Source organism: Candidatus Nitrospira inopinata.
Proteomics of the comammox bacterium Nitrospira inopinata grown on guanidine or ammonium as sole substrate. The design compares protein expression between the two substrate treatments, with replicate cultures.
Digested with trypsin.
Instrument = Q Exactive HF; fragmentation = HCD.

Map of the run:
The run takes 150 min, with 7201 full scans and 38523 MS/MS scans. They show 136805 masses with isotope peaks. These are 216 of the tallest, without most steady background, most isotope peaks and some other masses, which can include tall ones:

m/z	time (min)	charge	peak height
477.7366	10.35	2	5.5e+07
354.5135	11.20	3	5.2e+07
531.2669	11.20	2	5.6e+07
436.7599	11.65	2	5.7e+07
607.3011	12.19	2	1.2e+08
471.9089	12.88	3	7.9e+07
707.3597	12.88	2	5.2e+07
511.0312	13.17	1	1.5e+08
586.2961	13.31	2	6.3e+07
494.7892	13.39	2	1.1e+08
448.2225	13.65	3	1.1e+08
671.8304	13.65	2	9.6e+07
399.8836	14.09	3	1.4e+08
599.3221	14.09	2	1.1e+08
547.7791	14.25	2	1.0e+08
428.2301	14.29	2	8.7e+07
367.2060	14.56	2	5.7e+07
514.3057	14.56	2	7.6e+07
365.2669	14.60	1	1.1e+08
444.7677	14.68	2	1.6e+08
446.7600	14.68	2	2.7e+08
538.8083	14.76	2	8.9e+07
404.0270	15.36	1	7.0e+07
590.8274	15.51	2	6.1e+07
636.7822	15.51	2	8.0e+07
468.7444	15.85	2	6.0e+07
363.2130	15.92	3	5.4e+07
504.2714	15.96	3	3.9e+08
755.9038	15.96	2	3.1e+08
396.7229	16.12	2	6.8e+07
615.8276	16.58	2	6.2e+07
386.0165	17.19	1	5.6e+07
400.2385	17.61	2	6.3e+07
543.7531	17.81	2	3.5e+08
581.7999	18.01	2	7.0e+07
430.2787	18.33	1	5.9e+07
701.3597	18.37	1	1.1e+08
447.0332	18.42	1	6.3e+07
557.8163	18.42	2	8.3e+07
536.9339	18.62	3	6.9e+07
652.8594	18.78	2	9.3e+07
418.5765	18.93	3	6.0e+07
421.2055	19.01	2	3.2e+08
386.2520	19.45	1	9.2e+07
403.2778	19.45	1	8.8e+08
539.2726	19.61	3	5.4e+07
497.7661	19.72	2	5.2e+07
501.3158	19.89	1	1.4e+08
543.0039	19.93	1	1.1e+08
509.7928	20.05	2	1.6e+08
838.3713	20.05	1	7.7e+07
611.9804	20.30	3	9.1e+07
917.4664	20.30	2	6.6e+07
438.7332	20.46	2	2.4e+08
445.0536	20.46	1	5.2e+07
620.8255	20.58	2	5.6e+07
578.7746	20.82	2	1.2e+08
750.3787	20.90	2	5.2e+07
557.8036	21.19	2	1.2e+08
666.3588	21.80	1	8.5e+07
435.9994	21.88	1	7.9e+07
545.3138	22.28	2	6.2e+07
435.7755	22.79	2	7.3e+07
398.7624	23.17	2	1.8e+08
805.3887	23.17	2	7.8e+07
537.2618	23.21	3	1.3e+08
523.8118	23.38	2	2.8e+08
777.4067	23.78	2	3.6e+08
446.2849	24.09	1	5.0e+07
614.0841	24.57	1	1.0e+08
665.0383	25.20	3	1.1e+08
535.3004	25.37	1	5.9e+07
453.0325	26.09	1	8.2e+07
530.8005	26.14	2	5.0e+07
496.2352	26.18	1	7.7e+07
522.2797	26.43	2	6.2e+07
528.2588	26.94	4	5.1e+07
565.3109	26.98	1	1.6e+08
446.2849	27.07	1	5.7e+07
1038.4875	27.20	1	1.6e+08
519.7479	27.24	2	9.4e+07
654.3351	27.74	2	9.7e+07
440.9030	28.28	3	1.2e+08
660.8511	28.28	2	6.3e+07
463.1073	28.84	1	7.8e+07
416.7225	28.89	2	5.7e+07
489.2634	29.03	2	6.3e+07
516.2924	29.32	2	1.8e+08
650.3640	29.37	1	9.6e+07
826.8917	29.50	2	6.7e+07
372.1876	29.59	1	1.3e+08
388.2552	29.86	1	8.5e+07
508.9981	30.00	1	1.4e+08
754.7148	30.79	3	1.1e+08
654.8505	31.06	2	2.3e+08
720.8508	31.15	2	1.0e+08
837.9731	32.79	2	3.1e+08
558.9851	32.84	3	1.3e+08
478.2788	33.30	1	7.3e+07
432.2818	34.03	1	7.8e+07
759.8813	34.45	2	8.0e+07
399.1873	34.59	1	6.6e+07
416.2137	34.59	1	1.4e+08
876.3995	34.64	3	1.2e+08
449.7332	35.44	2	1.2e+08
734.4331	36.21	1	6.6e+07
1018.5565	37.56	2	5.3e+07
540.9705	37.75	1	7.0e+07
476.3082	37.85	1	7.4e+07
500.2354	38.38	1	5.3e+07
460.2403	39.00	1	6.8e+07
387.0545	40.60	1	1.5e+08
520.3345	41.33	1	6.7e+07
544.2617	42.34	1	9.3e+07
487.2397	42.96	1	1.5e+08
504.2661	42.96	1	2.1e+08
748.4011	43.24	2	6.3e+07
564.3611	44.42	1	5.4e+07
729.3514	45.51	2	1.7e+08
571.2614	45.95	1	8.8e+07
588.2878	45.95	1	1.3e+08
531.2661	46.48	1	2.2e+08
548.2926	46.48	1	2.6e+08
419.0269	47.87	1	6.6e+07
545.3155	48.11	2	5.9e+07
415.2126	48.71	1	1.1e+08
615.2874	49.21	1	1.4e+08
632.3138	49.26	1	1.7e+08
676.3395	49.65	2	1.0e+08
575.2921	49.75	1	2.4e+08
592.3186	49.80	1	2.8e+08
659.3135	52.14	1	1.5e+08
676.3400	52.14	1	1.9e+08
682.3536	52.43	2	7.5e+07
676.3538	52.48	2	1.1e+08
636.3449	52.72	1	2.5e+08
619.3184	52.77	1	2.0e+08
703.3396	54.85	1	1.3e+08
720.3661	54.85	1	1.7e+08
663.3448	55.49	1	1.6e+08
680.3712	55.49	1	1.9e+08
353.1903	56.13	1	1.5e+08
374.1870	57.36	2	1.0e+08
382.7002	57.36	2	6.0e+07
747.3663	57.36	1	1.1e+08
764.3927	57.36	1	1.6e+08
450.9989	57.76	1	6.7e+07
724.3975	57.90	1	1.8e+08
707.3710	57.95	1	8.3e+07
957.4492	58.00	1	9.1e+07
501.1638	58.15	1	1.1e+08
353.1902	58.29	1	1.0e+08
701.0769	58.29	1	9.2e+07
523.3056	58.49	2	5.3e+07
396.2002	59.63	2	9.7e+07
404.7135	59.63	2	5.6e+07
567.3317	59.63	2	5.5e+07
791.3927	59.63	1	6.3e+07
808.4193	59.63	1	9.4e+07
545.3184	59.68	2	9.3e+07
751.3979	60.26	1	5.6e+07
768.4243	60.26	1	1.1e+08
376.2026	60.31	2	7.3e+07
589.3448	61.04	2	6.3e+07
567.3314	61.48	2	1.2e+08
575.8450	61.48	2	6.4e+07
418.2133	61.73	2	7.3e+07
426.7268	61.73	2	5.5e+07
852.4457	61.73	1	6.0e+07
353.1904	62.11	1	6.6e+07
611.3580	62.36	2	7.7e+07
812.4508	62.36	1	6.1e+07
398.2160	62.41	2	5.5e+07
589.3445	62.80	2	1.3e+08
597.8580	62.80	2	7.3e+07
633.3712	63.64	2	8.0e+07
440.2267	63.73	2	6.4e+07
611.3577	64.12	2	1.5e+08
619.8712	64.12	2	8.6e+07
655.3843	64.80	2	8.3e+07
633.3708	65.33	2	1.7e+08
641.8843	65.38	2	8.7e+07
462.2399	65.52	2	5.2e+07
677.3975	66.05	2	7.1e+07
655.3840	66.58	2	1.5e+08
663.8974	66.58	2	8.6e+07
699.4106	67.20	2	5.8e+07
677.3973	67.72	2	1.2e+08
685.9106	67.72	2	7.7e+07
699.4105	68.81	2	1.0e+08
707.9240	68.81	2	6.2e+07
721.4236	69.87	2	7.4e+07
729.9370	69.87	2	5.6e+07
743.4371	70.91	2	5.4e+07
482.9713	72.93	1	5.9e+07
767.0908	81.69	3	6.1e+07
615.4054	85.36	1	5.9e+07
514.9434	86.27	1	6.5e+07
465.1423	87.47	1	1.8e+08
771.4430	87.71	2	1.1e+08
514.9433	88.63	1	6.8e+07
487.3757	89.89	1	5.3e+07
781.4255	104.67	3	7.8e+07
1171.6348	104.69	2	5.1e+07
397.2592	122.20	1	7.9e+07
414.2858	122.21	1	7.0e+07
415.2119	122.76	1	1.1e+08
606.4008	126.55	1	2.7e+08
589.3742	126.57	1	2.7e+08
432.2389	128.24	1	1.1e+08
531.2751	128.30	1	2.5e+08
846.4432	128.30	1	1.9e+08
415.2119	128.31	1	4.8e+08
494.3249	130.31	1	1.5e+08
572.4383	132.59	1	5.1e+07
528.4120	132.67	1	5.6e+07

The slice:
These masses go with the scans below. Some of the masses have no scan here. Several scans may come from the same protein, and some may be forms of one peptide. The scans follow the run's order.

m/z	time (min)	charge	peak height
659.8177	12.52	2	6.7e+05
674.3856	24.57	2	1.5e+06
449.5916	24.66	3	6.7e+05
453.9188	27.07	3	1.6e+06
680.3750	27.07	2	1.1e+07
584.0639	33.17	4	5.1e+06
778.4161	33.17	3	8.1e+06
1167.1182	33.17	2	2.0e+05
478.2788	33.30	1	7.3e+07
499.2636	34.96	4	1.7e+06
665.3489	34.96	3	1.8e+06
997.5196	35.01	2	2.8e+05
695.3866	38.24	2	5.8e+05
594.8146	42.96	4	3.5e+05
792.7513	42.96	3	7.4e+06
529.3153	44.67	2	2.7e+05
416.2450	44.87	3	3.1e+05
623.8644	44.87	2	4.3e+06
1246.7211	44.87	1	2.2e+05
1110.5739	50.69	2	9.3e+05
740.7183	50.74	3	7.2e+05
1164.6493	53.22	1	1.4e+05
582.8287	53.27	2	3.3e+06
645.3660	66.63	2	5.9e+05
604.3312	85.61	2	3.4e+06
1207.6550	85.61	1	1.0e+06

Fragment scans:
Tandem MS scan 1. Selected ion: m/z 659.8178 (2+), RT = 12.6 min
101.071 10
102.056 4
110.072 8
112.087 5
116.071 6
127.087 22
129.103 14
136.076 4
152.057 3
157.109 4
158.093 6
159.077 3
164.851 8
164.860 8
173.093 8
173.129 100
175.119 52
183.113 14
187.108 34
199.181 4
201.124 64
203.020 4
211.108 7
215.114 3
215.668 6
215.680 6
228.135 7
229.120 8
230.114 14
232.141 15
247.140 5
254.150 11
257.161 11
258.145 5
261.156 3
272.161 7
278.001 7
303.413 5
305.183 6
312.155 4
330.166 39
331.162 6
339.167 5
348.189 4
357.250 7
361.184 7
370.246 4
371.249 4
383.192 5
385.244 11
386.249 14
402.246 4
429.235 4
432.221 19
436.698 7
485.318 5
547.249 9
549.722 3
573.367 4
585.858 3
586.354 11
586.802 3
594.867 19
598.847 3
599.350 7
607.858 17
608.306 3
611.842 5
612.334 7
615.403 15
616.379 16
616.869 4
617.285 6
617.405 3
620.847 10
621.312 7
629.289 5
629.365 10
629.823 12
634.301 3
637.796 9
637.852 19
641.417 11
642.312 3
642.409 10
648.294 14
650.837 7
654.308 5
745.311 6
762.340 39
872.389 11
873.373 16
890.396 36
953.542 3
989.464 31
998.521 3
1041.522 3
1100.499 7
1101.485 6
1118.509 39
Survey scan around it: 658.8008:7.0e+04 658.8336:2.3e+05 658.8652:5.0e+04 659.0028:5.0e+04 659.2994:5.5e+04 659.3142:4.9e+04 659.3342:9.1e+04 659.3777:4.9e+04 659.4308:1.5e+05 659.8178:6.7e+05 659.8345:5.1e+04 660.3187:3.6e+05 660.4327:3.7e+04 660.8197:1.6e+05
Call: TVEVQNTDAEGR 99%
Explained peaks: imm(Q) at 101.07; imm(E) at 102.06; imm(R-NH3) at 112.09; y1-H2O+ at 157.11; y1-NH3+ at 158.09; a2+ at 173.13; y1+ at 175.12; b2-H2O+ at 183.11; b2+ at 201.12; VE-H2O internal at 211.11; y2-NH3+ at 215.11; VQ internal at 228.14; VE internal at 229.12; y2+ at 232.14; b3-H2O+ at 312.16; b3+ at 330.17; y3+ at 361.18; b4+ at 429.24; y4+ at 432.22; y8-H2O++ at 436.70; y5+ at 547.25; y6+ at 648.29; b6-NH3+ at 654.31; y7-NH3+ at 745.31; y7+ at 762.34; y8-H2O+ at 872.39; y8-NH3+ at 873.37; y8+ at 890.40; y9+ at 989.46; y10-H2O+ at 1100.50; y10-NH3+ at 1101.49; y10+ at 1118.51

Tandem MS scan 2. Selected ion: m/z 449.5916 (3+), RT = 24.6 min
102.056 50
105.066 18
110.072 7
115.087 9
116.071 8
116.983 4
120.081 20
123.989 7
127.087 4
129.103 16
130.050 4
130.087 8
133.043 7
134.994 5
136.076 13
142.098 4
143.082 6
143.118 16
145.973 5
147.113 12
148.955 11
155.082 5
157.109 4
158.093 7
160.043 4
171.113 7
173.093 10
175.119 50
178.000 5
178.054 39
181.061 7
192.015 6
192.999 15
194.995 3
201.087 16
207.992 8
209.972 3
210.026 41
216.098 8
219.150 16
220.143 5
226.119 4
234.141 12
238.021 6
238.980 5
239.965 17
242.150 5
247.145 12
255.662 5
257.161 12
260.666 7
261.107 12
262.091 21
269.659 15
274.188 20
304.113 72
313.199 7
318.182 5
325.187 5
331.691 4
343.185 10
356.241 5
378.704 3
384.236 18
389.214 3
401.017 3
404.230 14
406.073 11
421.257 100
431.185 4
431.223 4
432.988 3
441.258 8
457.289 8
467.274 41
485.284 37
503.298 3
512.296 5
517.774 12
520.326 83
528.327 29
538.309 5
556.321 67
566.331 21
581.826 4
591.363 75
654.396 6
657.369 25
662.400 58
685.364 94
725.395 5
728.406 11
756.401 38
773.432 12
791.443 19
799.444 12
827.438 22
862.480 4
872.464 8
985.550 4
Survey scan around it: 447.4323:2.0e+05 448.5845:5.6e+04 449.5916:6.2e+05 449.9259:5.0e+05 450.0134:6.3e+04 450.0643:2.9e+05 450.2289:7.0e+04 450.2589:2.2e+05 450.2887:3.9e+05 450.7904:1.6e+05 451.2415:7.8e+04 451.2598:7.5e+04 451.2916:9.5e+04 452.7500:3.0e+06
Call: RGVATAEAAVFVR 99%
Explained peaks: imm(E) at 102.06; AA-CO internal at 115.09; imm(F) at 120.08; AA internal at 143.08; VA-CO internal at 143.12; AT-H2O internal at 155.08; y1-H2O+ at 157.11; y1-NH3+ at 158.09; VA internal at 171.11; AT internal at 173.09; y1+ at 175.12; AE internal at 201.09; VF-CO internal at 219.15; b5-H2O++ at 234.14; AAV internal at 242.15; VF internal at 247.15; y2-NH3+ at 257.16; y4++ at 260.67; b6-H2O++ at 269.66; y2+ at 274.19; b3+ at 313.20; AVF internal at 318.18; b7++ at 343.19; a4+ at 356.24; b8++ at 378.70; b4+ at 384.24; y3-NH3+ at 404.23; y3+ at 421.26; a5+ at 457.29; b5-H2O+ at 467.27; b5+ at 485.28; y4-NH3+ at 503.30; y4+ at 520.33; a6+ at 528.33; b6-H2O+ at 538.31; b6+ at 556.32; y5+ at 591.36; a7+ at 657.37; y6+ at 662.40; b7+ at 685.36; a8+ at 728.41; b8+ at 756.40; y7-H2O+ at 773.43; y7+ at 791.44; a9+ at 799.44; b9+ at 827.44; y8+ at 862.48

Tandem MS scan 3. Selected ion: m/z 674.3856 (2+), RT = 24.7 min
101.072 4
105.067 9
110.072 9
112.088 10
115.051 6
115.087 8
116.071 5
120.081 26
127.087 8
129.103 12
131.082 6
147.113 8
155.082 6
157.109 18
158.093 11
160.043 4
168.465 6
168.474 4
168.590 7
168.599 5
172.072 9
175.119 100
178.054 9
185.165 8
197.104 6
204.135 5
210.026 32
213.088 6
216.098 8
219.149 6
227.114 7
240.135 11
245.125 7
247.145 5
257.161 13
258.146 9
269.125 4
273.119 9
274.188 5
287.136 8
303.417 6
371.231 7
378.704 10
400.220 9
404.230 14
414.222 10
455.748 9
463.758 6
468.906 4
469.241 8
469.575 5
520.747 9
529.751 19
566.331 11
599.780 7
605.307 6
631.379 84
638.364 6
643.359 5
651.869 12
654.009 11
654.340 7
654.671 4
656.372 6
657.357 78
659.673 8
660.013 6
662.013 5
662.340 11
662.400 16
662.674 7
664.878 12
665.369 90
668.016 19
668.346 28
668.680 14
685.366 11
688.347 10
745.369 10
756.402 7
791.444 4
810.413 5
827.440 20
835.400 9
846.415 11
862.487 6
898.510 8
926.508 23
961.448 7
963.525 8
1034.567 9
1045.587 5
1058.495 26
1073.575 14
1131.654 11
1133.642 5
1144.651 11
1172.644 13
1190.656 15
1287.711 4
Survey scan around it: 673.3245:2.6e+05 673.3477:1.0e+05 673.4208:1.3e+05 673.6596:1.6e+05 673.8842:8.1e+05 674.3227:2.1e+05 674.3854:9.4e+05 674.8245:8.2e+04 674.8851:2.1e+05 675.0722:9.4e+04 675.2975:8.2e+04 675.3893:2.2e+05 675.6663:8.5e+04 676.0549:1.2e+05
Call: RGVATAEAAVFVR as its M+1 isotope 99%
Explained peaks: imm(R-NH3) at 112.09; imm(F) at 120.08; y1-H2O+ at 157.11; y1-NH3+ at 158.09; y1+ at 175.12; b2-NH3+ at 197.10; y2-NH3+ at 257.16; y2+ at 274.19; b8++ at 378.70; y3-NH3+ at 404.23; b9++ at 414.22; b10++ at 463.76; y6+ at 662.40; parent-H2O++ at 664.88; parent-NH3++ at 665.37; b7+ at 685.37; b8+ at 756.40; y7+ at 791.44; b9-NH3+ at 810.41; b9+ at 827.44; y8+ at 862.49; a10+ at 898.51; b10+ at 926.51; y9+ at 963.53; y10+ at 1034.57; a11+ at 1045.59; b11+ at 1073.58; y11+ at 1133.64; a12+ at 1144.65; b12+ at 1172.64; y12+ at 1190.66

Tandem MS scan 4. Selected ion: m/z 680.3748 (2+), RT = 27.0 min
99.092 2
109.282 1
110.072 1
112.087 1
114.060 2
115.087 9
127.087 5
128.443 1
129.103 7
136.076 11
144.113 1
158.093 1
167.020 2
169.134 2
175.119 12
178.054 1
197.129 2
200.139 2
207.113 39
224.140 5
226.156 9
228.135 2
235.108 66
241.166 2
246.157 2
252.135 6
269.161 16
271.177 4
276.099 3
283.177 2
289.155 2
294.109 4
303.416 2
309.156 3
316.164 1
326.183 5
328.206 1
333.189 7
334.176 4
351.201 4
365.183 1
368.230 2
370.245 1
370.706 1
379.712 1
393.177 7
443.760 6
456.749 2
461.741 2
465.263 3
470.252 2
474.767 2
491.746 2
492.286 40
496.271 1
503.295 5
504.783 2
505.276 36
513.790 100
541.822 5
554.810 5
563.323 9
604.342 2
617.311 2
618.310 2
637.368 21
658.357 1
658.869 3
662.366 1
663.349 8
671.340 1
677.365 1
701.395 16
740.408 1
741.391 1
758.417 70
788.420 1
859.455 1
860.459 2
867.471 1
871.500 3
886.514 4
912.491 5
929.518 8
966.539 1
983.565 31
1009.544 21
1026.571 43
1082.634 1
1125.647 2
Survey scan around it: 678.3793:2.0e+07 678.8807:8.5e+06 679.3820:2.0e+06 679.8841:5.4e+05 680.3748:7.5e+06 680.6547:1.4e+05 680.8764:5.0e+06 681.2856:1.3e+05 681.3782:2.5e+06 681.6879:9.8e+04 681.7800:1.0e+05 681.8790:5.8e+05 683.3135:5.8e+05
Call: AYVPK[Carbamyl]GPTGIGTR 90%
Explained peaks: imm(R-NH3) at 112.09; imm(Y) at 136.08; y1-NH3+ at 158.09; VP-CO internal at 169.13; y1+ at 175.12; VP internal at 197.13; a2+ at 207.11; GIG internal at 228.14; b2+ at 235.11; PK[Carbamyl]-CO internal at 241.17; PK[Carbamyl] internal at 269.16; b3-H2O+ at 316.16; PK[Carbamyl]G internal at 326.18; y3+ at 333.19; b3+ at 334.18; y7++ at 351.20; VPK[Carbamyl] internal at 368.23; y8-H2O++ at 370.71; y8++ at 379.71; y9-NH3++ at 456.75; y9++ at 465.26; y5+ at 503.30; y10-H2O++ at 504.78; b10-H2O++ at 505.28; y10++ at 513.79; y11-NH3++ at 554.81; y11++ at 563.32; y6+ at 604.34; y7+ at 701.40; y8-H2O+ at 740.41; y8-NH3+ at 741.39; y8+ at 758.42; y9-NH3+ at 912.49; y9+ at 929.52; b10-H2O+ at 1009.54; y10+ at 1026.57; y11+ at 1125.65

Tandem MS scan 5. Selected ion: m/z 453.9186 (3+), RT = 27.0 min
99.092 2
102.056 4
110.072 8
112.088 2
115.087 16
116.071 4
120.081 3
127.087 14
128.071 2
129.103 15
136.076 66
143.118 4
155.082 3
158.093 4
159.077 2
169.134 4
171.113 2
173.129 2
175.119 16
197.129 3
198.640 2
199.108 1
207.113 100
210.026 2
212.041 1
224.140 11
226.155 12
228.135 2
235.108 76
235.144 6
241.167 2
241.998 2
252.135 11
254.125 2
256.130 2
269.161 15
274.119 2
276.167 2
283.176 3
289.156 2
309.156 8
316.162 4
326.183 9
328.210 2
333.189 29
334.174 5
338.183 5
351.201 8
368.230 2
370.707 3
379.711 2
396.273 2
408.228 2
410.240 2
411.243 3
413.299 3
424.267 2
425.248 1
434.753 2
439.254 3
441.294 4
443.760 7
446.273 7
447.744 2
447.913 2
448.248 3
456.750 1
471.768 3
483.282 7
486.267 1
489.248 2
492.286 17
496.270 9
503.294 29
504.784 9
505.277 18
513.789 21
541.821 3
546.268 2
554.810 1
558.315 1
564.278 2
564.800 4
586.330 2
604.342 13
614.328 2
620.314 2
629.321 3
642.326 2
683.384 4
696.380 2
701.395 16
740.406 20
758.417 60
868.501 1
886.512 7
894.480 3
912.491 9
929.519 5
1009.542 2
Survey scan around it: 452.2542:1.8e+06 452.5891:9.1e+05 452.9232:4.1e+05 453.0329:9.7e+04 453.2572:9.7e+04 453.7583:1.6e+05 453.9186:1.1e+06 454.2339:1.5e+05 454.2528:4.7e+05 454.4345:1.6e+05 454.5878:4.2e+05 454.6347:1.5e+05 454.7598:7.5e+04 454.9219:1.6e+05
Same neutral mass as scan 4, in a different charge state and at about the same time. A modification may sit on another residue here, which would move the fragments between the two sites. Recurring here: that scan's y1+, y3+, y5+, y6+, y7+, y7++, y8+ and y8++.
Call: [Carbamyl]-AYVPKGPTGIGTR 60%; or AYVPK[Carbamyl]GPTGIGTR 25%; or other 15%
The site of the modification is ambiguous.
Explained peaks, taking the likeliest candidate: imm(R-NH3) at 112.09; GP-CO internal at 127.09; imm(Y) at 136.08; GI-CO internal at 143.12; GP internal at 155.08; y1-NH3+ at 158.09; TG internal at 159.08; VP-CO internal at 169.13; GI internal at 171.11; y1+ at 175.12; VP internal at 197.13; PT internal at 199.11; PK internal at 226.16; GIG internal at 228.14; GPT internal at 256.13; y2+ at 276.17; PKG internal at 283.18; y3-NH3+ at 316.16; y3+ at 333.19; y7++ at 351.20; y8-H2O++ at 370.71; y8++ at 379.71; y9-H2O++ at 434.75; y9++ at 443.76; y4+ at 446.27; parent-H2O+++ at 447.91; parent-H2O+++ iso1 at 448.25; y10-H2O++ at 483.28; y5-NH3+ at 486.27; y10++ at 492.29; y5+ at 503.29; b10-H2O++ at 505.28; y11++ at 541.82; y6-H2O+ at 586.33; y6+ at 604.34; b6-NH3+ at 642.33; y7-H2O+ at 683.38; y7+ at 701.40; y8-H2O+ at 740.41; y8+ at 758.42; y9-H2O+ at 868.50; y9+ at 886.51; b10-H2O+ at 1009.54

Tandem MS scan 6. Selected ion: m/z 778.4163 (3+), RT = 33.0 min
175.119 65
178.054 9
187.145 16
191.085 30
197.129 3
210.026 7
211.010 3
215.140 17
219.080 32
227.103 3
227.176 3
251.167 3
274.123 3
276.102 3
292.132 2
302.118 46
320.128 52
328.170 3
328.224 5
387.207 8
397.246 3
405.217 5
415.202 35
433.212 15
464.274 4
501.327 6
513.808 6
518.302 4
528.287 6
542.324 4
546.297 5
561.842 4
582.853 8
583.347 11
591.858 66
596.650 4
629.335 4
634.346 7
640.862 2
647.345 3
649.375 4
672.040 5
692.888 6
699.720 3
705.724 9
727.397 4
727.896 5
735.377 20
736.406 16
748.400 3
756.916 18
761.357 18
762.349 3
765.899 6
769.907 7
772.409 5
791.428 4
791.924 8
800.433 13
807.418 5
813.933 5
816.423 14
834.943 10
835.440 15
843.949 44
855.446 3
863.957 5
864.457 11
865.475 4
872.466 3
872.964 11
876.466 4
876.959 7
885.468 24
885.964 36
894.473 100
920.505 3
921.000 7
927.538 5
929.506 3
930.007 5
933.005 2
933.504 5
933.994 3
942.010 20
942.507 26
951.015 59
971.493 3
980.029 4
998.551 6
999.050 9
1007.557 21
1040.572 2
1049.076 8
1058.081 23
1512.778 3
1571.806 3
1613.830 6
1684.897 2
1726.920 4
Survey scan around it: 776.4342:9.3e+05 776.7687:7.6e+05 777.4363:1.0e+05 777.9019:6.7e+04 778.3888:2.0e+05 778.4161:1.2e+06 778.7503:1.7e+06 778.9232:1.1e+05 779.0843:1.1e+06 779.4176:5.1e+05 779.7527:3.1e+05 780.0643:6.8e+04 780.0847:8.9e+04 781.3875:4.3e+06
Call: SMTLLTSQSSDVRPLSEGIRR 99%
Explained peaks: y1+ at 175.12; TL-CO internal at 187.15; a2+ at 191.09; TL-H2O internal at 197.13; TL internal at 215.14; b2+ at 219.08; LL internal at 227.18; y4++ at 251.17; a3+ at 292.13; b3-H2O+ at 302.12; b3+ at 320.13; TLL internal at 328.22; a4+ at 405.22; b4-H2O+ at 415.20; b4+ at 433.21; y8++ at 464.27; y4+ at 501.33; a5+ at 518.30; b5-H2O+ at 528.29; y9++ at 542.32; b5+ at 546.30; y10-H2O++ at 582.85; y10-NH3++ at 583.35; y10++ at 591.86; b6-H2O+ at 629.34; y11-NH3++ at 640.86; b6+ at 647.35; y11++ at 649.38; y18+++ at 672.04; y12++ at 692.89; y19+++ at 705.72; y13-H2O++ at 727.40; y13-NH3++ at 727.90; y13++ at 736.41; parent-H2O+++ at 772.41; y14-H2O++ at 791.43; y14-NH3++ at 791.92; y14++ at 800.43; y15-H2O++ at 834.94; y15-NH3++ at 835.44; y15++ at 843.95; y16-H2O++ at 885.47; y16-NH3++ at 885.96; y16++ at 894.47; y8+ at 927.54; y17-H2O++ at 942.01; y17-NH3++ at 942.51; y17++ at 951.02; y18-H2O++ at 998.55; y18-NH3++ at 999.05; y18++ at 1007.56; y19-H2O++ at 1049.08; y19++ at 1058.08

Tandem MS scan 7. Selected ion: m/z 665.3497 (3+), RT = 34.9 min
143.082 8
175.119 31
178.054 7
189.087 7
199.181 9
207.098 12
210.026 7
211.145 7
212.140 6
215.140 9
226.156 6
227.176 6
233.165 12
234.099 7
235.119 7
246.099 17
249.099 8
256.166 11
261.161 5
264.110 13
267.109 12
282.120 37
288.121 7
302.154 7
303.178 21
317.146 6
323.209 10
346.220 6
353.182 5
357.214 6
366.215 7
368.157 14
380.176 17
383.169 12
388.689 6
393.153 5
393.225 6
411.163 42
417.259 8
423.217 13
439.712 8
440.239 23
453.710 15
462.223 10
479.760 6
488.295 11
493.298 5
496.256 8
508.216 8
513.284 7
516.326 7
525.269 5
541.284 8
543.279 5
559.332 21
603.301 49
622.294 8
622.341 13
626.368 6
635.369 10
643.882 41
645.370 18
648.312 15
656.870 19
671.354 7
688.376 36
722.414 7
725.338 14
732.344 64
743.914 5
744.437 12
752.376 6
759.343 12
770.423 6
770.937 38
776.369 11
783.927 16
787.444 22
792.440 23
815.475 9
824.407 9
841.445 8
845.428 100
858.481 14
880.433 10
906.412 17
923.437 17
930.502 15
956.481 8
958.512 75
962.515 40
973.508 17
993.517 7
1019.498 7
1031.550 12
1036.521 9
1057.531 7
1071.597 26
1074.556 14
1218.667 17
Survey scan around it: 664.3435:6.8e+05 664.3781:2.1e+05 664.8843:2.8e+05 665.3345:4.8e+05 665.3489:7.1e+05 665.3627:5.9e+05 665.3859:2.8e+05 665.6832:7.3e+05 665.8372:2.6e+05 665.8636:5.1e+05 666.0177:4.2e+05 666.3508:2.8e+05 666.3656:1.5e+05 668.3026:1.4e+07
Call: GSHEPPK[Carbamyl]FIILEYHGAR 90%
Explained peaks: y1+ at 175.12; II-CO internal at 199.18; II internal at 227.18; FI-CO internal at 233.17; HE-H2O internal at 249.10; FI internal at 261.16; b3-H2O+ at 264.11; HE internal at 267.11; b3+ at 282.12; y5++ at 302.15; y3+ at 303.18; PPK[Carbamyl] internal at 366.22; b7-NH3++ at 380.18; a4+ at 383.17; b7++ at 388.69; b4-H2O+ at 393.15; b4+ at 411.16; y7++ at 423.22; y4+ at 440.24; b8-NH3++ at 453.71; b8++ at 462.22; y8++ at 479.76; b5+ at 508.22; PPK[Carbamyl]F internal at 513.28; y5+ at 603.30; PPK[Carbamyl]FI internal at 626.37; y6+ at 732.34; y12++ at 743.91; b7-NH3+ at 759.34; b7+ at 776.37; y13-NH3++ at 783.93; y13++ at 792.44; y7+ at 845.43; b8-NH3+ at 906.41; b8+ at 923.44; y8+ at 958.51; b9-NH3+ at 1019.50; b9+ at 1036.52; y9+ at 1071.60; y10+ at 1218.67

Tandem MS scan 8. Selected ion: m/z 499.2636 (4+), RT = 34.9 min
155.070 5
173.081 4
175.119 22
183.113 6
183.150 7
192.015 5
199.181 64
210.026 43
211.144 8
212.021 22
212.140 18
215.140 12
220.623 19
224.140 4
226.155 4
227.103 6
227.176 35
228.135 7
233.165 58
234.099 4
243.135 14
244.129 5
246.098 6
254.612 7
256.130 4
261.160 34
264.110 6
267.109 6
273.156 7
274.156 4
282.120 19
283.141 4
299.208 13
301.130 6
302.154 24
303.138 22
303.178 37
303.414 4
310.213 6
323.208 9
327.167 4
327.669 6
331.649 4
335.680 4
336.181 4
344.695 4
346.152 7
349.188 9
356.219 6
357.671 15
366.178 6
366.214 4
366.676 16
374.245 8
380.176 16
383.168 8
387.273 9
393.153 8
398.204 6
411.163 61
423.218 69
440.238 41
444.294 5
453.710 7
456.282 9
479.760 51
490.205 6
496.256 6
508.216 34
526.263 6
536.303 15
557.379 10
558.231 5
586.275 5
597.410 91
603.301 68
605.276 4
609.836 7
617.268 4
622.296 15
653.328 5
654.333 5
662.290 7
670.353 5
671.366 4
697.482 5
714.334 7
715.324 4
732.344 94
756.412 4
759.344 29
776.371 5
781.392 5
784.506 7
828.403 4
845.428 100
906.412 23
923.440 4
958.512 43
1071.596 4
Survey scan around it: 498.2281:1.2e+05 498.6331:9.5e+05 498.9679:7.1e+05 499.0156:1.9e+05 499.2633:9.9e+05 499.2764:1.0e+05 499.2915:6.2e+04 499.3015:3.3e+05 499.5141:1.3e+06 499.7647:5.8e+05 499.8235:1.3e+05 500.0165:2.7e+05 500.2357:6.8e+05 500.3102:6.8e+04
Call: none found

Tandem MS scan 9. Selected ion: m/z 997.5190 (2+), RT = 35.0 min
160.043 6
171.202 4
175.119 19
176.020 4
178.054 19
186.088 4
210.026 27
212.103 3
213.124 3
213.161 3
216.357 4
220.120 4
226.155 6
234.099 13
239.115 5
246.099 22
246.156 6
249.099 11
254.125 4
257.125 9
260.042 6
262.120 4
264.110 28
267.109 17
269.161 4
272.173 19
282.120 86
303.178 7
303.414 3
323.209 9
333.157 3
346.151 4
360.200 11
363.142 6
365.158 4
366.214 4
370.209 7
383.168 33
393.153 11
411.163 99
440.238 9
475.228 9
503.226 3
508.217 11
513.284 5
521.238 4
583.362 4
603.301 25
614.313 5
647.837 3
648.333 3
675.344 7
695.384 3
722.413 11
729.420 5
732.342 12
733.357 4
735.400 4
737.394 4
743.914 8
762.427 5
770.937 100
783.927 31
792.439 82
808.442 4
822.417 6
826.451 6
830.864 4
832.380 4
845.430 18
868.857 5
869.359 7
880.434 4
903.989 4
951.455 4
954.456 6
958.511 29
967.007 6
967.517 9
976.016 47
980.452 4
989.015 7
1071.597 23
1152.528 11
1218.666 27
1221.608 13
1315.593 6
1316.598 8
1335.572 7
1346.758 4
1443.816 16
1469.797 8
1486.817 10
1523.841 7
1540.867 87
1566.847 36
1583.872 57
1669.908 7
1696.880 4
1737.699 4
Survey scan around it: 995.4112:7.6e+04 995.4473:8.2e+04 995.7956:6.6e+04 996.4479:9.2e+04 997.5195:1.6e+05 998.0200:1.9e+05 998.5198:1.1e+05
Same neutral mass as scan 7, in a different charge state and at about the same time. Recurring here: scan 7's y5+, y6+, y7+, y8+, y9+, y10+, y12++ and y13++.
Call: GSHEPPK[Carbamyl]FIILEYHGAR 85%; or other 15%
Explained peaks: y1+ at 175.12; HE-CO internal at 239.12; y2+ at 246.16; HE-H2O internal at 249.10; a3+ at 254.13; b3-H2O+ at 264.11; HE internal at 267.11; PK[Carbamyl] internal at 269.16; b3+ at 282.12; y3+ at 303.18; PPK[Carbamyl] internal at 366.21; a4+ at 383.17; b4-H2O+ at 393.15; b4+ at 411.16; y4+ at 440.24; b5+ at 508.22; PPK[Carbamyl]F internal at 513.28; y5+ at 603.30; y11++ at 695.38; y6+ at 732.34; y12-NH3++ at 735.40; y12++ at 743.91; y13-NH3++ at 783.93; y13++ at 792.44; y7+ at 845.43; y8+ at 958.51; y9+ at 1071.60; y10+ at 1218.67; y12-NH3+ at 1469.80; y12+ at 1486.82; y13-NH3+ at 1566.85; y13+ at 1583.87

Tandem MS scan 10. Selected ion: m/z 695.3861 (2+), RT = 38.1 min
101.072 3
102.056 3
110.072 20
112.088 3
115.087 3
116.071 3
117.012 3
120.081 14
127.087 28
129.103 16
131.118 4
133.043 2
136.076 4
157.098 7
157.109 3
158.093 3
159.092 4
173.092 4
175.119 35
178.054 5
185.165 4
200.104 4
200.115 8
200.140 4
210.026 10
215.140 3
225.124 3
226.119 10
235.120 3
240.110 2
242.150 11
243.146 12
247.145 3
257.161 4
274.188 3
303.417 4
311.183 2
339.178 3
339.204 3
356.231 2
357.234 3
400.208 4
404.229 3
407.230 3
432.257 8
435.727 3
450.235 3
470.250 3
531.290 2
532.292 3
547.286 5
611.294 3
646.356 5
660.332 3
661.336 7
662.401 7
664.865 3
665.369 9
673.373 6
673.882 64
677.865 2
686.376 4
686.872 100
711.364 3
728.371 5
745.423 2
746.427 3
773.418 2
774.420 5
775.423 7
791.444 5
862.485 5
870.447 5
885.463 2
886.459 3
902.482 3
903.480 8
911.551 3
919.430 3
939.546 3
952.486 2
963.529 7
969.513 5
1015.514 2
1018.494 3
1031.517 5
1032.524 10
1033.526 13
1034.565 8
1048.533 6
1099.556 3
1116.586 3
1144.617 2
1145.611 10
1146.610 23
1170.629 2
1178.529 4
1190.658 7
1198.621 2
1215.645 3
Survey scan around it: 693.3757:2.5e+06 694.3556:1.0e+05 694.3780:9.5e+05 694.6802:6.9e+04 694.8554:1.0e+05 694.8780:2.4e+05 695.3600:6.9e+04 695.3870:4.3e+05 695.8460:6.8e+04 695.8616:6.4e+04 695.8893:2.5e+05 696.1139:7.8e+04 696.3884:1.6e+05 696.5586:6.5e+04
Against scan 2, this peptide measures about 43.00 Da heavier. Recurring here: that scan's y1+, y2+, y6+, y7+ and y8+. Moved by the same mass, divided by the ion's charge: scan 2's b7+ to 728.37, b8++ to 400.21, b9+ to 870.45.
Call: [Carbamyl]-RGVATAEAAVFVR 80%; or other 20%
Explained peaks: imm(E) at 102.06; imm(R-NH3) at 112.09; imm(F) at 120.08; y1-H2O+ at 157.11; y1-NH3+ at 158.09; y1+ at 175.12; b1+ at 200.12; b2-NH3+ at 240.11; AAV internal at 242.15; y2-NH3+ at 257.16; y2+ at 274.19; b3-NH3+ at 339.18; b8++ at 400.21; y3-NH3+ at 404.23; b9++ at 435.73; y6+ at 662.40; parent-H2O++ at 686.38; parent-NH3++ at 686.87; b7+ at 728.37; y7-NH3+ at 774.42; y7+ at 791.44; y8+ at 862.49; b9+ at 870.45; b10-NH3+ at 952.49; y9+ at 963.53; b10+ at 969.51; y10+ at 1034.57; b11-NH3+ at 1099.56; b11+ at 1116.59; y12+ at 1190.66; b12-NH3+ at 1198.62; b12+ at 1215.65

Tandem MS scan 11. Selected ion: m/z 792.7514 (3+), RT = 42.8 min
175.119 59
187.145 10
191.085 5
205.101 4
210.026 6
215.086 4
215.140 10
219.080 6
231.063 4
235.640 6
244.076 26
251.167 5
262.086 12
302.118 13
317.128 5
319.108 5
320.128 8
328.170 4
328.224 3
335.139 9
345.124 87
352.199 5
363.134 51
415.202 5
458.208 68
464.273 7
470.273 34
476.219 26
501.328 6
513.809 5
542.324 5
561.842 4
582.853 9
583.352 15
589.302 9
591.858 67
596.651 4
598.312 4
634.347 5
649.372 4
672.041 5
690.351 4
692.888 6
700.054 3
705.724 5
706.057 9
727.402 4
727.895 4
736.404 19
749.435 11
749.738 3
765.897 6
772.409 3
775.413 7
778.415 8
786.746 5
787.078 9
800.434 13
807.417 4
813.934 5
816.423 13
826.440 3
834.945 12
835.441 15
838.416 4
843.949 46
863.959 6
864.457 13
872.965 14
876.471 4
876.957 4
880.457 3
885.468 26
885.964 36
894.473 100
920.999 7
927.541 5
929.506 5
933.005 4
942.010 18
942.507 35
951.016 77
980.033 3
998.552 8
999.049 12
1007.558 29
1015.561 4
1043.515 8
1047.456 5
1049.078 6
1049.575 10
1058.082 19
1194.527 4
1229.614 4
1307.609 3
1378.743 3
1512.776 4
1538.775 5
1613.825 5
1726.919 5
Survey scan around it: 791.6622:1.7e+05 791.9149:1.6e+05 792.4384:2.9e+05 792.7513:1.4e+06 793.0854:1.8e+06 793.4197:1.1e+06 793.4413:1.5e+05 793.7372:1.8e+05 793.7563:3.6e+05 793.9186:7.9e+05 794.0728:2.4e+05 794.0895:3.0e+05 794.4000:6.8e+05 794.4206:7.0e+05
Compared with scan 6, this peptide measures about 43.01 Da heavier. Shared peaks include that scan's y14++, y15++, y16++, y17++, y18++, y18+++, y19++ and y19+++. Moved by the same mass: scan 6's b2+ to 262.09, b3+ to 363.13, b4+ to 476.22, b5+ to 589.30, b6+ to 690.35.
Call: [Carbamyl]-SMTLLTSQSSDVRPLSEGIRR 90%
Explained peaks: y1+ at 175.12; TL-CO internal at 187.15; TL internal at 215.14; b2-H2O+ at 244.08; y4++ at 251.17; b2+ at 262.09; TLL internal at 328.22; a3+ at 335.14; b3-H2O+ at 345.12; b3+ at 363.13; b4-H2O+ at 458.21; y8++ at 464.27; b4+ at 476.22; y4+ at 501.33; y9++ at 542.32; y10-H2O++ at 582.85; b5+ at 589.30; y10++ at 591.86; y11++ at 649.37; y18+++ at 672.04; b6+ at 690.35; y12++ at 692.89; y19+++ at 705.72; y19+++ iso1 at 706.06; y13-H2O++ at 727.40; y13-NH3++ at 727.90; y13++ at 736.40; parent-H2O+++ at 786.75; parent-NH3+++ at 787.08; y14++ at 800.43; y15-H2O++ at 834.95; y15-NH3++ at 835.44; y15++ at 843.95; y16-H2O++ at 885.47; y16-NH3++ at 885.96; y16++ at 894.47; y8+ at 927.54; y17-H2O++ at 942.01; y17-NH3++ at 942.51; y17++ at 951.02; y18-H2O++ at 998.55; y18-NH3++ at 999.05; y18++ at 1007.56; y19-H2O++ at 1049.08; y19-NH3++ at 1049.58; y19++ at 1058.08; b11+ at 1194.53

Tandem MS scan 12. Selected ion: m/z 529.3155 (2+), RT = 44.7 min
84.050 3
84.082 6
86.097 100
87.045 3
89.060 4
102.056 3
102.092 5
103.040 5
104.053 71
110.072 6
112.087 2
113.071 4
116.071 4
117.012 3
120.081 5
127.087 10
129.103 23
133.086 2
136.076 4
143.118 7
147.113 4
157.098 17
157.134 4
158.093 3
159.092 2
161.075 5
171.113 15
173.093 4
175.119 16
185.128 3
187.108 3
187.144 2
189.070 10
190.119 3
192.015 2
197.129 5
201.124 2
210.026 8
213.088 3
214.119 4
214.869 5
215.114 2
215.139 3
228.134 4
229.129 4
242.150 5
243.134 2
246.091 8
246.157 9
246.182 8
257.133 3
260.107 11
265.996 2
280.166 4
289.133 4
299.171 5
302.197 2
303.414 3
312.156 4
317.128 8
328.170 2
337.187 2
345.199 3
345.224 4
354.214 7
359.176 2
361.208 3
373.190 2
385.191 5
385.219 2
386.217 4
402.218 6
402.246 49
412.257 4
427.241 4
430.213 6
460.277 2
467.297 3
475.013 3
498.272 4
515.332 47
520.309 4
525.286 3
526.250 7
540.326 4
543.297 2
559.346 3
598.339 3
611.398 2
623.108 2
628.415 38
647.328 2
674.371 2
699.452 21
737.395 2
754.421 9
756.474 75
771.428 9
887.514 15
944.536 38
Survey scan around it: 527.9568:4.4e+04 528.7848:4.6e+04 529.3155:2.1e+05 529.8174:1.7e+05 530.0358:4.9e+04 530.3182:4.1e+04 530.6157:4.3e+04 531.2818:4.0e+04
Call: LGMGALLGVAR 99%
Explained peaks: imm(L/I) at 86.10; imm(M) at 104.05; imm(R-NH3) at 112.09; GV-CO internal at 129.10; a2+ at 143.12; GV internal at 157.10; AL-CO internal at 157.13; y1-NH3+ at 158.09; GM-CO internal at 161.08; b2+ at 171.11; y1+ at 175.12; AL internal at 185.13; GM internal at 189.07; GVA internal at 228.13; y2-NH3+ at 229.13; GAL internal at 242.15; GMG internal at 246.09; y2+ at 246.16; MGA internal at 260.11; GMGA internal at 317.13; y3+ at 345.22; b4+ at 359.18; MGAL internal at 373.19; y4-NH3+ at 385.22; a5+ at 402.22; y4+ at 402.25; b5+ at 430.21; y5+ at 515.33; parent-H2O++ at 520.31; b6-H2O+ at 525.29; b6+ at 543.30; y6+ at 628.42; y7+ at 699.45; y8+ at 756.47; y9+ at 887.51; y10+ at 944.54

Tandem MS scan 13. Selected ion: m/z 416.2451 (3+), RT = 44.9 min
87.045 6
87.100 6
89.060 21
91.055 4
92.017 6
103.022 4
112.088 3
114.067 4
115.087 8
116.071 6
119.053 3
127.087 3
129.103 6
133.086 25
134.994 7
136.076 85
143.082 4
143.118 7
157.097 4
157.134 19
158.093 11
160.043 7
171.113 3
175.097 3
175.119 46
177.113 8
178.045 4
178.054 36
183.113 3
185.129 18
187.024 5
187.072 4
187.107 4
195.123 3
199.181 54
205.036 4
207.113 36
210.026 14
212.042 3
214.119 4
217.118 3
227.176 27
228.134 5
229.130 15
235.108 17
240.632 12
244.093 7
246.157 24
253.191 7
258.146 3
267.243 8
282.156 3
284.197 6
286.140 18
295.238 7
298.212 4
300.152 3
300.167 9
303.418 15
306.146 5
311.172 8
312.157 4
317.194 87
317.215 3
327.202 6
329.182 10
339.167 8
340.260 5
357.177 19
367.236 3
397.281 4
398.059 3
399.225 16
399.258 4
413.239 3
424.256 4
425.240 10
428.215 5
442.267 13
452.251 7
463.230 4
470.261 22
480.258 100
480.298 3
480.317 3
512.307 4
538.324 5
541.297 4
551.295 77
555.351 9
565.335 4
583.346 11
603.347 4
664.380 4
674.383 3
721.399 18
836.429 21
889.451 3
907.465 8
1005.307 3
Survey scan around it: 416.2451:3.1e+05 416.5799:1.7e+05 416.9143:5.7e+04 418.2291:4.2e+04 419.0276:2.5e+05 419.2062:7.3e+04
Call: LILADGLAYAAR 99%
Explained peaks: imm(R-NH3) at 112.09; AA-CO internal at 115.09; imm(Y) at 136.08; AA internal at 143.08; GL-CO internal at 143.12; LA-CO internal at 157.13; y1-NH3+ at 158.09; GL internal at 171.11; y1+ at 175.12; LA internal at 185.13; AD internal at 187.07; a2+ at 199.18; AY-CO internal at 207.11; b2+ at 227.18; y2-NH3+ at 229.13; AY internal at 235.11; y4++ at 240.63; ADG internal at 244.09; y2+ at 246.16; DGL internal at 286.14; ILA internal at 298.21; y3-NH3+ at 300.17; AYA internal at 306.15; y3+ at 317.19; b3+ at 340.26; LADG internal at 357.18; ILAD internal at 413.24; y4-NH3+ at 463.23; y4+ at 480.26; y5+ at 551.30; a6+ at 555.35; b6-H2O+ at 565.34; b6+ at 583.35; y6+ at 664.38; y7+ at 721.40; y8+ at 836.43; y9-H2O+ at 889.45; y9+ at 907.47

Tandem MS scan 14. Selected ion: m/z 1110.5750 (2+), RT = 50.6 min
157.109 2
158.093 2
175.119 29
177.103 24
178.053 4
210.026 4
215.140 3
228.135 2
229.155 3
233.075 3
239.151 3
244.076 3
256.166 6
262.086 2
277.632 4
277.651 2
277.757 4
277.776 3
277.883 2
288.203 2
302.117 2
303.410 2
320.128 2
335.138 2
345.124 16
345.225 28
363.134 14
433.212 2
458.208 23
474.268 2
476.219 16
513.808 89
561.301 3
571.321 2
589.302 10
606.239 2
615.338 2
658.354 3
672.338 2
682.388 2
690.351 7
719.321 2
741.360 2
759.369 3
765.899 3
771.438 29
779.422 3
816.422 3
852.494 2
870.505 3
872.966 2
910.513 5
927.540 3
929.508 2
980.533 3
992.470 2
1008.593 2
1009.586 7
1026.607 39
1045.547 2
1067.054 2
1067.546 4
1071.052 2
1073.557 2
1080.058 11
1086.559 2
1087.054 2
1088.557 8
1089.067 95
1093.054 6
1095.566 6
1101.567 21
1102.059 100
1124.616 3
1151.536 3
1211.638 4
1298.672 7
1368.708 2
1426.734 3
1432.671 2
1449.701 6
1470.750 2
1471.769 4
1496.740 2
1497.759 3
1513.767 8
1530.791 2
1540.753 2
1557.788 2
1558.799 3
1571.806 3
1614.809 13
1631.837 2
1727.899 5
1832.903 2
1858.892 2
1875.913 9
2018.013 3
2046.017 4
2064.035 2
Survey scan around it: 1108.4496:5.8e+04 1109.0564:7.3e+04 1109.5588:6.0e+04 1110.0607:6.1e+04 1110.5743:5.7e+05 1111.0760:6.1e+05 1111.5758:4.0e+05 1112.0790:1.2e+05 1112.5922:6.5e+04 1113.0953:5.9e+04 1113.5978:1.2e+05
Against scan 11, the neutral mass is about 156.10 Da lighter. Recurring here: that scan's b2+, b3+, b4+, b5+, b6+ and y1+. Moved by the same mass, divided by the ion's charge: that scan's y4+ to 345.23 (y3+ here), y8+ to 771.44 (y7+ here), y11++ to 571.32 (y10++ here), y13++ to 658.35 (y12++ here), y15++ to 765.90 (y14++ here).
Call: [Carbamyl]-SMTLLTSQSSDVRPLSEGIR 85%; or other 15%
Explained peaks: y1-H2O+ at 157.11; y1-NH3+ at 158.09; y1+ at 175.12; TL internal at 215.14; b2-H2O+ at 244.08; b2+ at 262.09; y2+ at 288.20; a3+ at 335.14; b3-H2O+ at 345.12; y3+ at 345.23; b3+ at 363.13; b4-H2O+ at 458.21; y4+ at 474.27; b4+ at 476.22; y5+ at 561.30; y10++ at 571.32; b5+ at 589.30; y12++ at 658.35; b6-H2O+ at 672.34; b6+ at 690.35; b7-H2O+ at 759.37; y14++ at 765.90; y7+ at 771.44; y15++ at 816.42; y16++ at 872.97; y8-NH3+ at 910.51; y8+ at 927.54; y17++ at 929.51; b9+ at 992.47; y9-H2O+ at 1008.59; y9-NH3+ at 1009.59; y9+ at 1026.61; y19++ at 1045.55; parent-H2O++ at 1101.57; parent-NH3++ at 1102.06; y10-NH3+ at 1124.62; y11-NH3+ at 1211.64; y12-NH3+ at 1298.67; y13-NH3+ at 1426.73; b13-NH3+ at 1432.67; b13+ at 1449.70; y14-NH3+ at 1513.77; y14+ at 1530.79; y15-NH3+ at 1614.81; y15+ at 1631.84; y16-NH3+ at 1727.90; b17-NH3+ at 1858.89; b17+ at 1875.91; b19+ at 2046.02

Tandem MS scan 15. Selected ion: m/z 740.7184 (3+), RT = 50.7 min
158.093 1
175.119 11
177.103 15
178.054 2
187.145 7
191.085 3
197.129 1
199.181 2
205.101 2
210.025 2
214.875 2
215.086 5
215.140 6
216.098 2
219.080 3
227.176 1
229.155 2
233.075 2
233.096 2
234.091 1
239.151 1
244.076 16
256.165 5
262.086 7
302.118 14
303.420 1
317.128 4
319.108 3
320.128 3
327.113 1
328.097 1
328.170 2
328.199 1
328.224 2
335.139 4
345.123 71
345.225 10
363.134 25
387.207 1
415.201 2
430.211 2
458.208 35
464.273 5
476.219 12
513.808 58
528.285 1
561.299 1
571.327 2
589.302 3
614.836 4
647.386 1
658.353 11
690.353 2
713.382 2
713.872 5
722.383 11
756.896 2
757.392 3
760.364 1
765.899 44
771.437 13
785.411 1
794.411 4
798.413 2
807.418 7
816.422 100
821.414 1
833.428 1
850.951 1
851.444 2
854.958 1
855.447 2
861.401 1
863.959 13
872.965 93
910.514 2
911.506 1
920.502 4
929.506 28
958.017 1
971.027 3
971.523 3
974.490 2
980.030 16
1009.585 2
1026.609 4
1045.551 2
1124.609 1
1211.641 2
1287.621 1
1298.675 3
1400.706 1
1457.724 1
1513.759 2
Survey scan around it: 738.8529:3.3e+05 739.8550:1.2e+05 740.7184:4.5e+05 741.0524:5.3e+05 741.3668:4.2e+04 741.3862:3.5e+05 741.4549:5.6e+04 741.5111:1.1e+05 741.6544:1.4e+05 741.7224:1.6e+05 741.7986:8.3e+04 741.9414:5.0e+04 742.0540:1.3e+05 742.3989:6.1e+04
Same neutral mass as scan 14, in a different charge state and at about the same time. Shared peaks include that scan's y7+, y9+, y12++, y14++, y15++, y16++, y17++ and y19++.
Call: [Carbamyl]-SMTLLTSQSSDVRPLSEGIR 90%
Explained peaks: y1-NH3+ at 158.09; y1+ at 175.12; TL-CO internal at 187.15; TL-H2O internal at 197.13; LL-CO internal at 199.18; MT-CO internal at 205.10; MT-H2O internal at 215.09; TL internal at 215.14; SQ internal at 216.10; LL internal at 227.18; MT internal at 233.10; a2+ at 234.09; b2-H2O+ at 244.08; b2+ at 262.09; y3-NH3+ at 328.20; TLL internal at 328.22; a3+ at 335.14; b3-H2O+ at 345.12; y3+ at 345.23; b3+ at 363.13; b4-H2O+ at 458.21; y8++ at 464.27; b4+ at 476.22; y9++ at 513.81; y5+ at 561.30; b5+ at 589.30; y11++ at 614.84; y12++ at 658.35; b6+ at 690.35; y13-H2O++ at 713.38; y13-NH3++ at 713.87; y13++ at 722.38; y14-H2O++ at 756.90; y14-NH3++ at 757.39; y14++ at 765.90; y7+ at 771.44; y15-H2O++ at 807.42; y15++ at 816.42; b15-H2O++ at 821.41; y16-H2O++ at 863.96; y16++ at 872.97; y8-NH3+ at 910.51; y17-H2O++ at 920.50; y17++ at 929.51; y18-H2O++ at 971.03; y18-NH3++ at 971.52; y18++ at 980.03; y9-NH3+ at 1009.59; y9+ at 1026.61; y19++ at 1045.55; y10-NH3+ at 1124.61; y11-NH3+ at 1211.64; y12-NH3+ at 1298.68; y14-NH3+ at 1513.76

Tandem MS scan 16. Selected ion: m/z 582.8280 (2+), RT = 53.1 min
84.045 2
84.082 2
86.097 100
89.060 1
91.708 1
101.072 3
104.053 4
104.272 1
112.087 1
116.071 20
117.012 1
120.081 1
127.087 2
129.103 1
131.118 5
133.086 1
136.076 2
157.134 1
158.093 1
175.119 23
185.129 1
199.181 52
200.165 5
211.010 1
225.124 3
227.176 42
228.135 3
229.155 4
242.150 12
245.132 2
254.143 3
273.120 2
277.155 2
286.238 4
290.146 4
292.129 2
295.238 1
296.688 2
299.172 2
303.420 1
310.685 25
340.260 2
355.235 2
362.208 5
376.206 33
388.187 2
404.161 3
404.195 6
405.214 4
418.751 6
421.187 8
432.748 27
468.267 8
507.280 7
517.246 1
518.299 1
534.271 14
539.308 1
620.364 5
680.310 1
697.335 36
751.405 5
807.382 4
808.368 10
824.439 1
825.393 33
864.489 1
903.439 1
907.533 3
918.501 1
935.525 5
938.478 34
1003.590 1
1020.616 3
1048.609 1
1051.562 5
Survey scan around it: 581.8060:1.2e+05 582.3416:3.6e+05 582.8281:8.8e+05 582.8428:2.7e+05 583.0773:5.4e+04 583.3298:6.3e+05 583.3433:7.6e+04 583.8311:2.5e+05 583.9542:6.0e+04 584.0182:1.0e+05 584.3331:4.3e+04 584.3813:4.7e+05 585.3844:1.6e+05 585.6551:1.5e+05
Call: LLIQYLMDR 99%
Explained peaks: imm(Q-NH3) at 84.05; imm(L/I) at 86.10; imm(Q) at 101.07; imm(M) at 104.05; imm(R-NH3) at 112.09; imm(Y) at 136.08; y1-NH3+ at 158.09; y1+ at 175.12; a2+ at 199.18; b2+ at 227.18; IQ internal at 242.15; LM internal at 245.13; y2-NH3+ at 273.12; YL internal at 277.16; y2+ at 290.15; QY internal at 292.13; b3+ at 340.26; LIQ internal at 355.24; y3-NH3+ at 404.16; y6-H2O++ at 404.20; IQY internal at 405.21; y3+ at 421.19; y4-NH3+ at 517.25; LIQY internal at 518.30; y4+ at 534.27; y5-NH3+ at 680.31; y5+ at 697.34; y6-H2O+ at 807.38; y6-NH3+ at 808.37; y6+ at 825.39; y7+ at 938.48; y8+ at 1051.56

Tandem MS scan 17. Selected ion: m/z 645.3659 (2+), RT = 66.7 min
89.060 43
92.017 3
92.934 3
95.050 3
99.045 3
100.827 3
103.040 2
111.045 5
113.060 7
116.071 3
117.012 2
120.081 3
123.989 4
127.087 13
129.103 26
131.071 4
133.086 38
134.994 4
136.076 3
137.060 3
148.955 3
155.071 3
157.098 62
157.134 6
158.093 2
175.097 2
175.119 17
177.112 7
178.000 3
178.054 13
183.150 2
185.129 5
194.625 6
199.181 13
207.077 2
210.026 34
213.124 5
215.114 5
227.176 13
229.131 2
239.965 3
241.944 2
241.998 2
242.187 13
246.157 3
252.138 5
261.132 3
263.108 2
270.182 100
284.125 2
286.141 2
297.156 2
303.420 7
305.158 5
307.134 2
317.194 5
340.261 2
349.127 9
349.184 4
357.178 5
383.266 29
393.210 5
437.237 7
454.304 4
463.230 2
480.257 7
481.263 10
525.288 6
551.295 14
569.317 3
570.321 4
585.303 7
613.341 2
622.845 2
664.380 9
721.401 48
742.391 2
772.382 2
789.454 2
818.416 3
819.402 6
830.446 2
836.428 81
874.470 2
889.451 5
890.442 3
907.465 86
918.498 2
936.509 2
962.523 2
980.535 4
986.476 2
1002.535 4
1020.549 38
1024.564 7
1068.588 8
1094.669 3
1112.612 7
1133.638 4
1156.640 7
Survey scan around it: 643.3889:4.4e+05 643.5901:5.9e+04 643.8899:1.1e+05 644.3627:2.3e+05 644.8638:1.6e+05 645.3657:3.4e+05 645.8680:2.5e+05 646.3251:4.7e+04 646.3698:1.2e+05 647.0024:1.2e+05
Against scan 13, this peptide measures about 43.00 Da heavier. Shared peaks include that scan's y2+, y3+, y4+, y5+, y6+, y7+, y8+ and y9+. Moved by the same mass: scan 13's b2+ to 270.18, b3+ to 383.27.
Call: [Carbamyl]-LILADGLAYAAR 85%; or other 15%
Explained peaks: a1+ at 129.10; imm(Y) at 136.08; b1+ at 157.10; LA-CO internal at 157.13; y1-NH3+ at 158.09; y1+ at 175.12; LA internal at 185.13; IL-CO internal at 199.18; IL internal at 227.18; y2-NH3+ at 229.13; a2+ at 242.19; y2+ at 246.16; b2+ at 270.18; DGL internal at 286.14; y3+ at 317.19; LADG internal at 357.18; b3+ at 383.27; b4+ at 454.30; y4-NH3+ at 463.23; y4+ at 480.26; y5+ at 551.30; y6+ at 664.38; y7+ at 721.40; y8-H2O+ at 818.42; y8-NH3+ at 819.40; y8+ at 836.43; y9-H2O+ at 889.45; y9-NH3+ at 890.44; y9+ at 907.47; y10-H2O+ at 1002.54; y10+ at 1020.55; y11+ at 1133.64

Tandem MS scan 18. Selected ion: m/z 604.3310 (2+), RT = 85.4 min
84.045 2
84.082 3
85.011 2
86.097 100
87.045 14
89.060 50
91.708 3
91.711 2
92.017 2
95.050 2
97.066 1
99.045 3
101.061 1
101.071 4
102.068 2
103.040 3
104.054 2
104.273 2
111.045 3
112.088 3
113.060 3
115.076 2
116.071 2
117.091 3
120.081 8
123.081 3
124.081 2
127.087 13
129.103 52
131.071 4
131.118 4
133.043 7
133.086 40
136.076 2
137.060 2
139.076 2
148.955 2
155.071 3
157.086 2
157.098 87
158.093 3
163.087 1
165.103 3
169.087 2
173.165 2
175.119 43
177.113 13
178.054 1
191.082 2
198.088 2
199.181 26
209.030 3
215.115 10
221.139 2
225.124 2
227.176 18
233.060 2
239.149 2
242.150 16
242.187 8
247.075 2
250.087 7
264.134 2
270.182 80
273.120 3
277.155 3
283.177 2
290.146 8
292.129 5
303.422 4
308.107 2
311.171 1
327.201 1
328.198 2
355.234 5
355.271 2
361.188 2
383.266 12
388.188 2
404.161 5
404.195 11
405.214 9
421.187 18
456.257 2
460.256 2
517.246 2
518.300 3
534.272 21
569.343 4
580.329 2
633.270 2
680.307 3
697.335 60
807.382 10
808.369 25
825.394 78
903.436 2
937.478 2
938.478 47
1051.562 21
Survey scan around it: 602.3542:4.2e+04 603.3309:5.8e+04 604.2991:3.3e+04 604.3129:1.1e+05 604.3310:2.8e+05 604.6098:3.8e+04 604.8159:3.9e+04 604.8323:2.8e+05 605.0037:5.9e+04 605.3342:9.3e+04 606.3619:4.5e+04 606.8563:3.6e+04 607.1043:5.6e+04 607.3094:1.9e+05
Relative to scan 16, the neutral mass is about 43.01 Da heavier. The peaks in common include that scan's y1+, y2+, y3+, y4+, y5+, y6+, y7+ and y8+. Moved by the same mass: that scan's b2+ to 270.18, b3+ to 383.27.
Call: [Carbamyl]-LLIQYLMDR 90%
Explained peaks: imm(Q-NH3) at 84.05; imm(L/I) at 86.10; imm(Q) at 101.07; imm(M) at 104.05; imm(R-NH3) at 112.09; a1+ at 129.10; imm(Y) at 136.08; b1+ at 157.10; y1-NH3+ at 158.09; y1+ at 175.12; LI-CO internal at 199.18; LI internal at 227.18; IQ internal at 242.15; a2+ at 242.19; MD internal at 247.08; QY-CO internal at 264.13; b2+ at 270.18; y2-NH3+ at 273.12; YL internal at 277.16; y2+ at 290.15; QY internal at 292.13; LIQ internal at 355.23; a3+ at 355.27; b3+ at 383.27; y3-NH3+ at 404.16; y6-H2O++ at 404.20; IQY internal at 405.21; y3+ at 421.19; y4-NH3+ at 517.25; LIQY internal at 518.30; y4+ at 534.27; y5-NH3+ at 680.31; y5+ at 697.34; y6-H2O+ at 807.38; y6-NH3+ at 808.37; y6+ at 825.39; y7+ at 938.48; y8+ at 1051.56

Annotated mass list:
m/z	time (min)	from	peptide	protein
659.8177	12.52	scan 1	TVEVQNTDAEGR	pepA
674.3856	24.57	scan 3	RGVATAEAAVFVR as its M+1 isotope	pepA
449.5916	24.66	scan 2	RGVATAEAAVFVR	pepA
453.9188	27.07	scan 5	[Carbamyl]-AYVPKGPTGIGTR (site uncertain)	pepA
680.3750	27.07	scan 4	AYVPK[Carbamyl]GPTGIGTR	pepA
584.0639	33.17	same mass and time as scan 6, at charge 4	SMTLLTSQSSDVRPLSEGIRR	pepA
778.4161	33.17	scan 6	SMTLLTSQSSDVRPLSEGIRR	pepA
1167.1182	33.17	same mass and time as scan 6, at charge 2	SMTLLTSQSSDVRPLSEGIRR	pepA
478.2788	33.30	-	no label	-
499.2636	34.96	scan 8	no label	-
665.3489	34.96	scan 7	GSHEPPK[Carbamyl]FIILEYHGAR	pepA
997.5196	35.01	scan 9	GSHEPPK[Carbamyl]FIILEYHGAR	pepA
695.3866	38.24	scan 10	[Carbamyl]-RGVATAEAAVFVR (uncertain)	pepA, if the peptide is right
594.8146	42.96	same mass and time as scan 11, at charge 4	[Carbamyl]-SMTLLTSQSSDVRPLSEGIRR	pepA
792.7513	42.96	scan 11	[Carbamyl]-SMTLLTSQSSDVRPLSEGIRR	pepA
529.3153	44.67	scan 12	LGMGALLGVAR	pepA
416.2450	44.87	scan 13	LILADGLAYAAR	pepA
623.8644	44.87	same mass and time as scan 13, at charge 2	LILADGLAYAAR	pepA
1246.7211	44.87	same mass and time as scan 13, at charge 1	LILADGLAYAAR	pepA
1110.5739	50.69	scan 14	[Carbamyl]-SMTLLTSQSSDVRPLSEGIR	pepA
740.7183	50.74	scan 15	[Carbamyl]-SMTLLTSQSSDVRPLSEGIR	pepA
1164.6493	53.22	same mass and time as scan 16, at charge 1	LLIQYLMDR	pepA
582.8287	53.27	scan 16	LLIQYLMDR	pepA
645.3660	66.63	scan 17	[Carbamyl]-LILADGLAYAAR	pepA
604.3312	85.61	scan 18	[Carbamyl]-LLIQYLMDR	pepA
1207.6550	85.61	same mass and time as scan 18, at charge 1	[Carbamyl]-LLIQYLMDR	pepA

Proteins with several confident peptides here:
- Scans 1, 2, 3, 4, 5, 6, 7, 9, 11, 12, 13, 14, 15, 16, 17 and 18: 9 peptides of Probable cytosol aminopeptidase (pepA, A0A0S4KS88, Candidatus Nitrospira). These scans cover residues 159-191, 232-259, 346-369 and 480-501 of its 503 residues. Scan 10 may belong here too.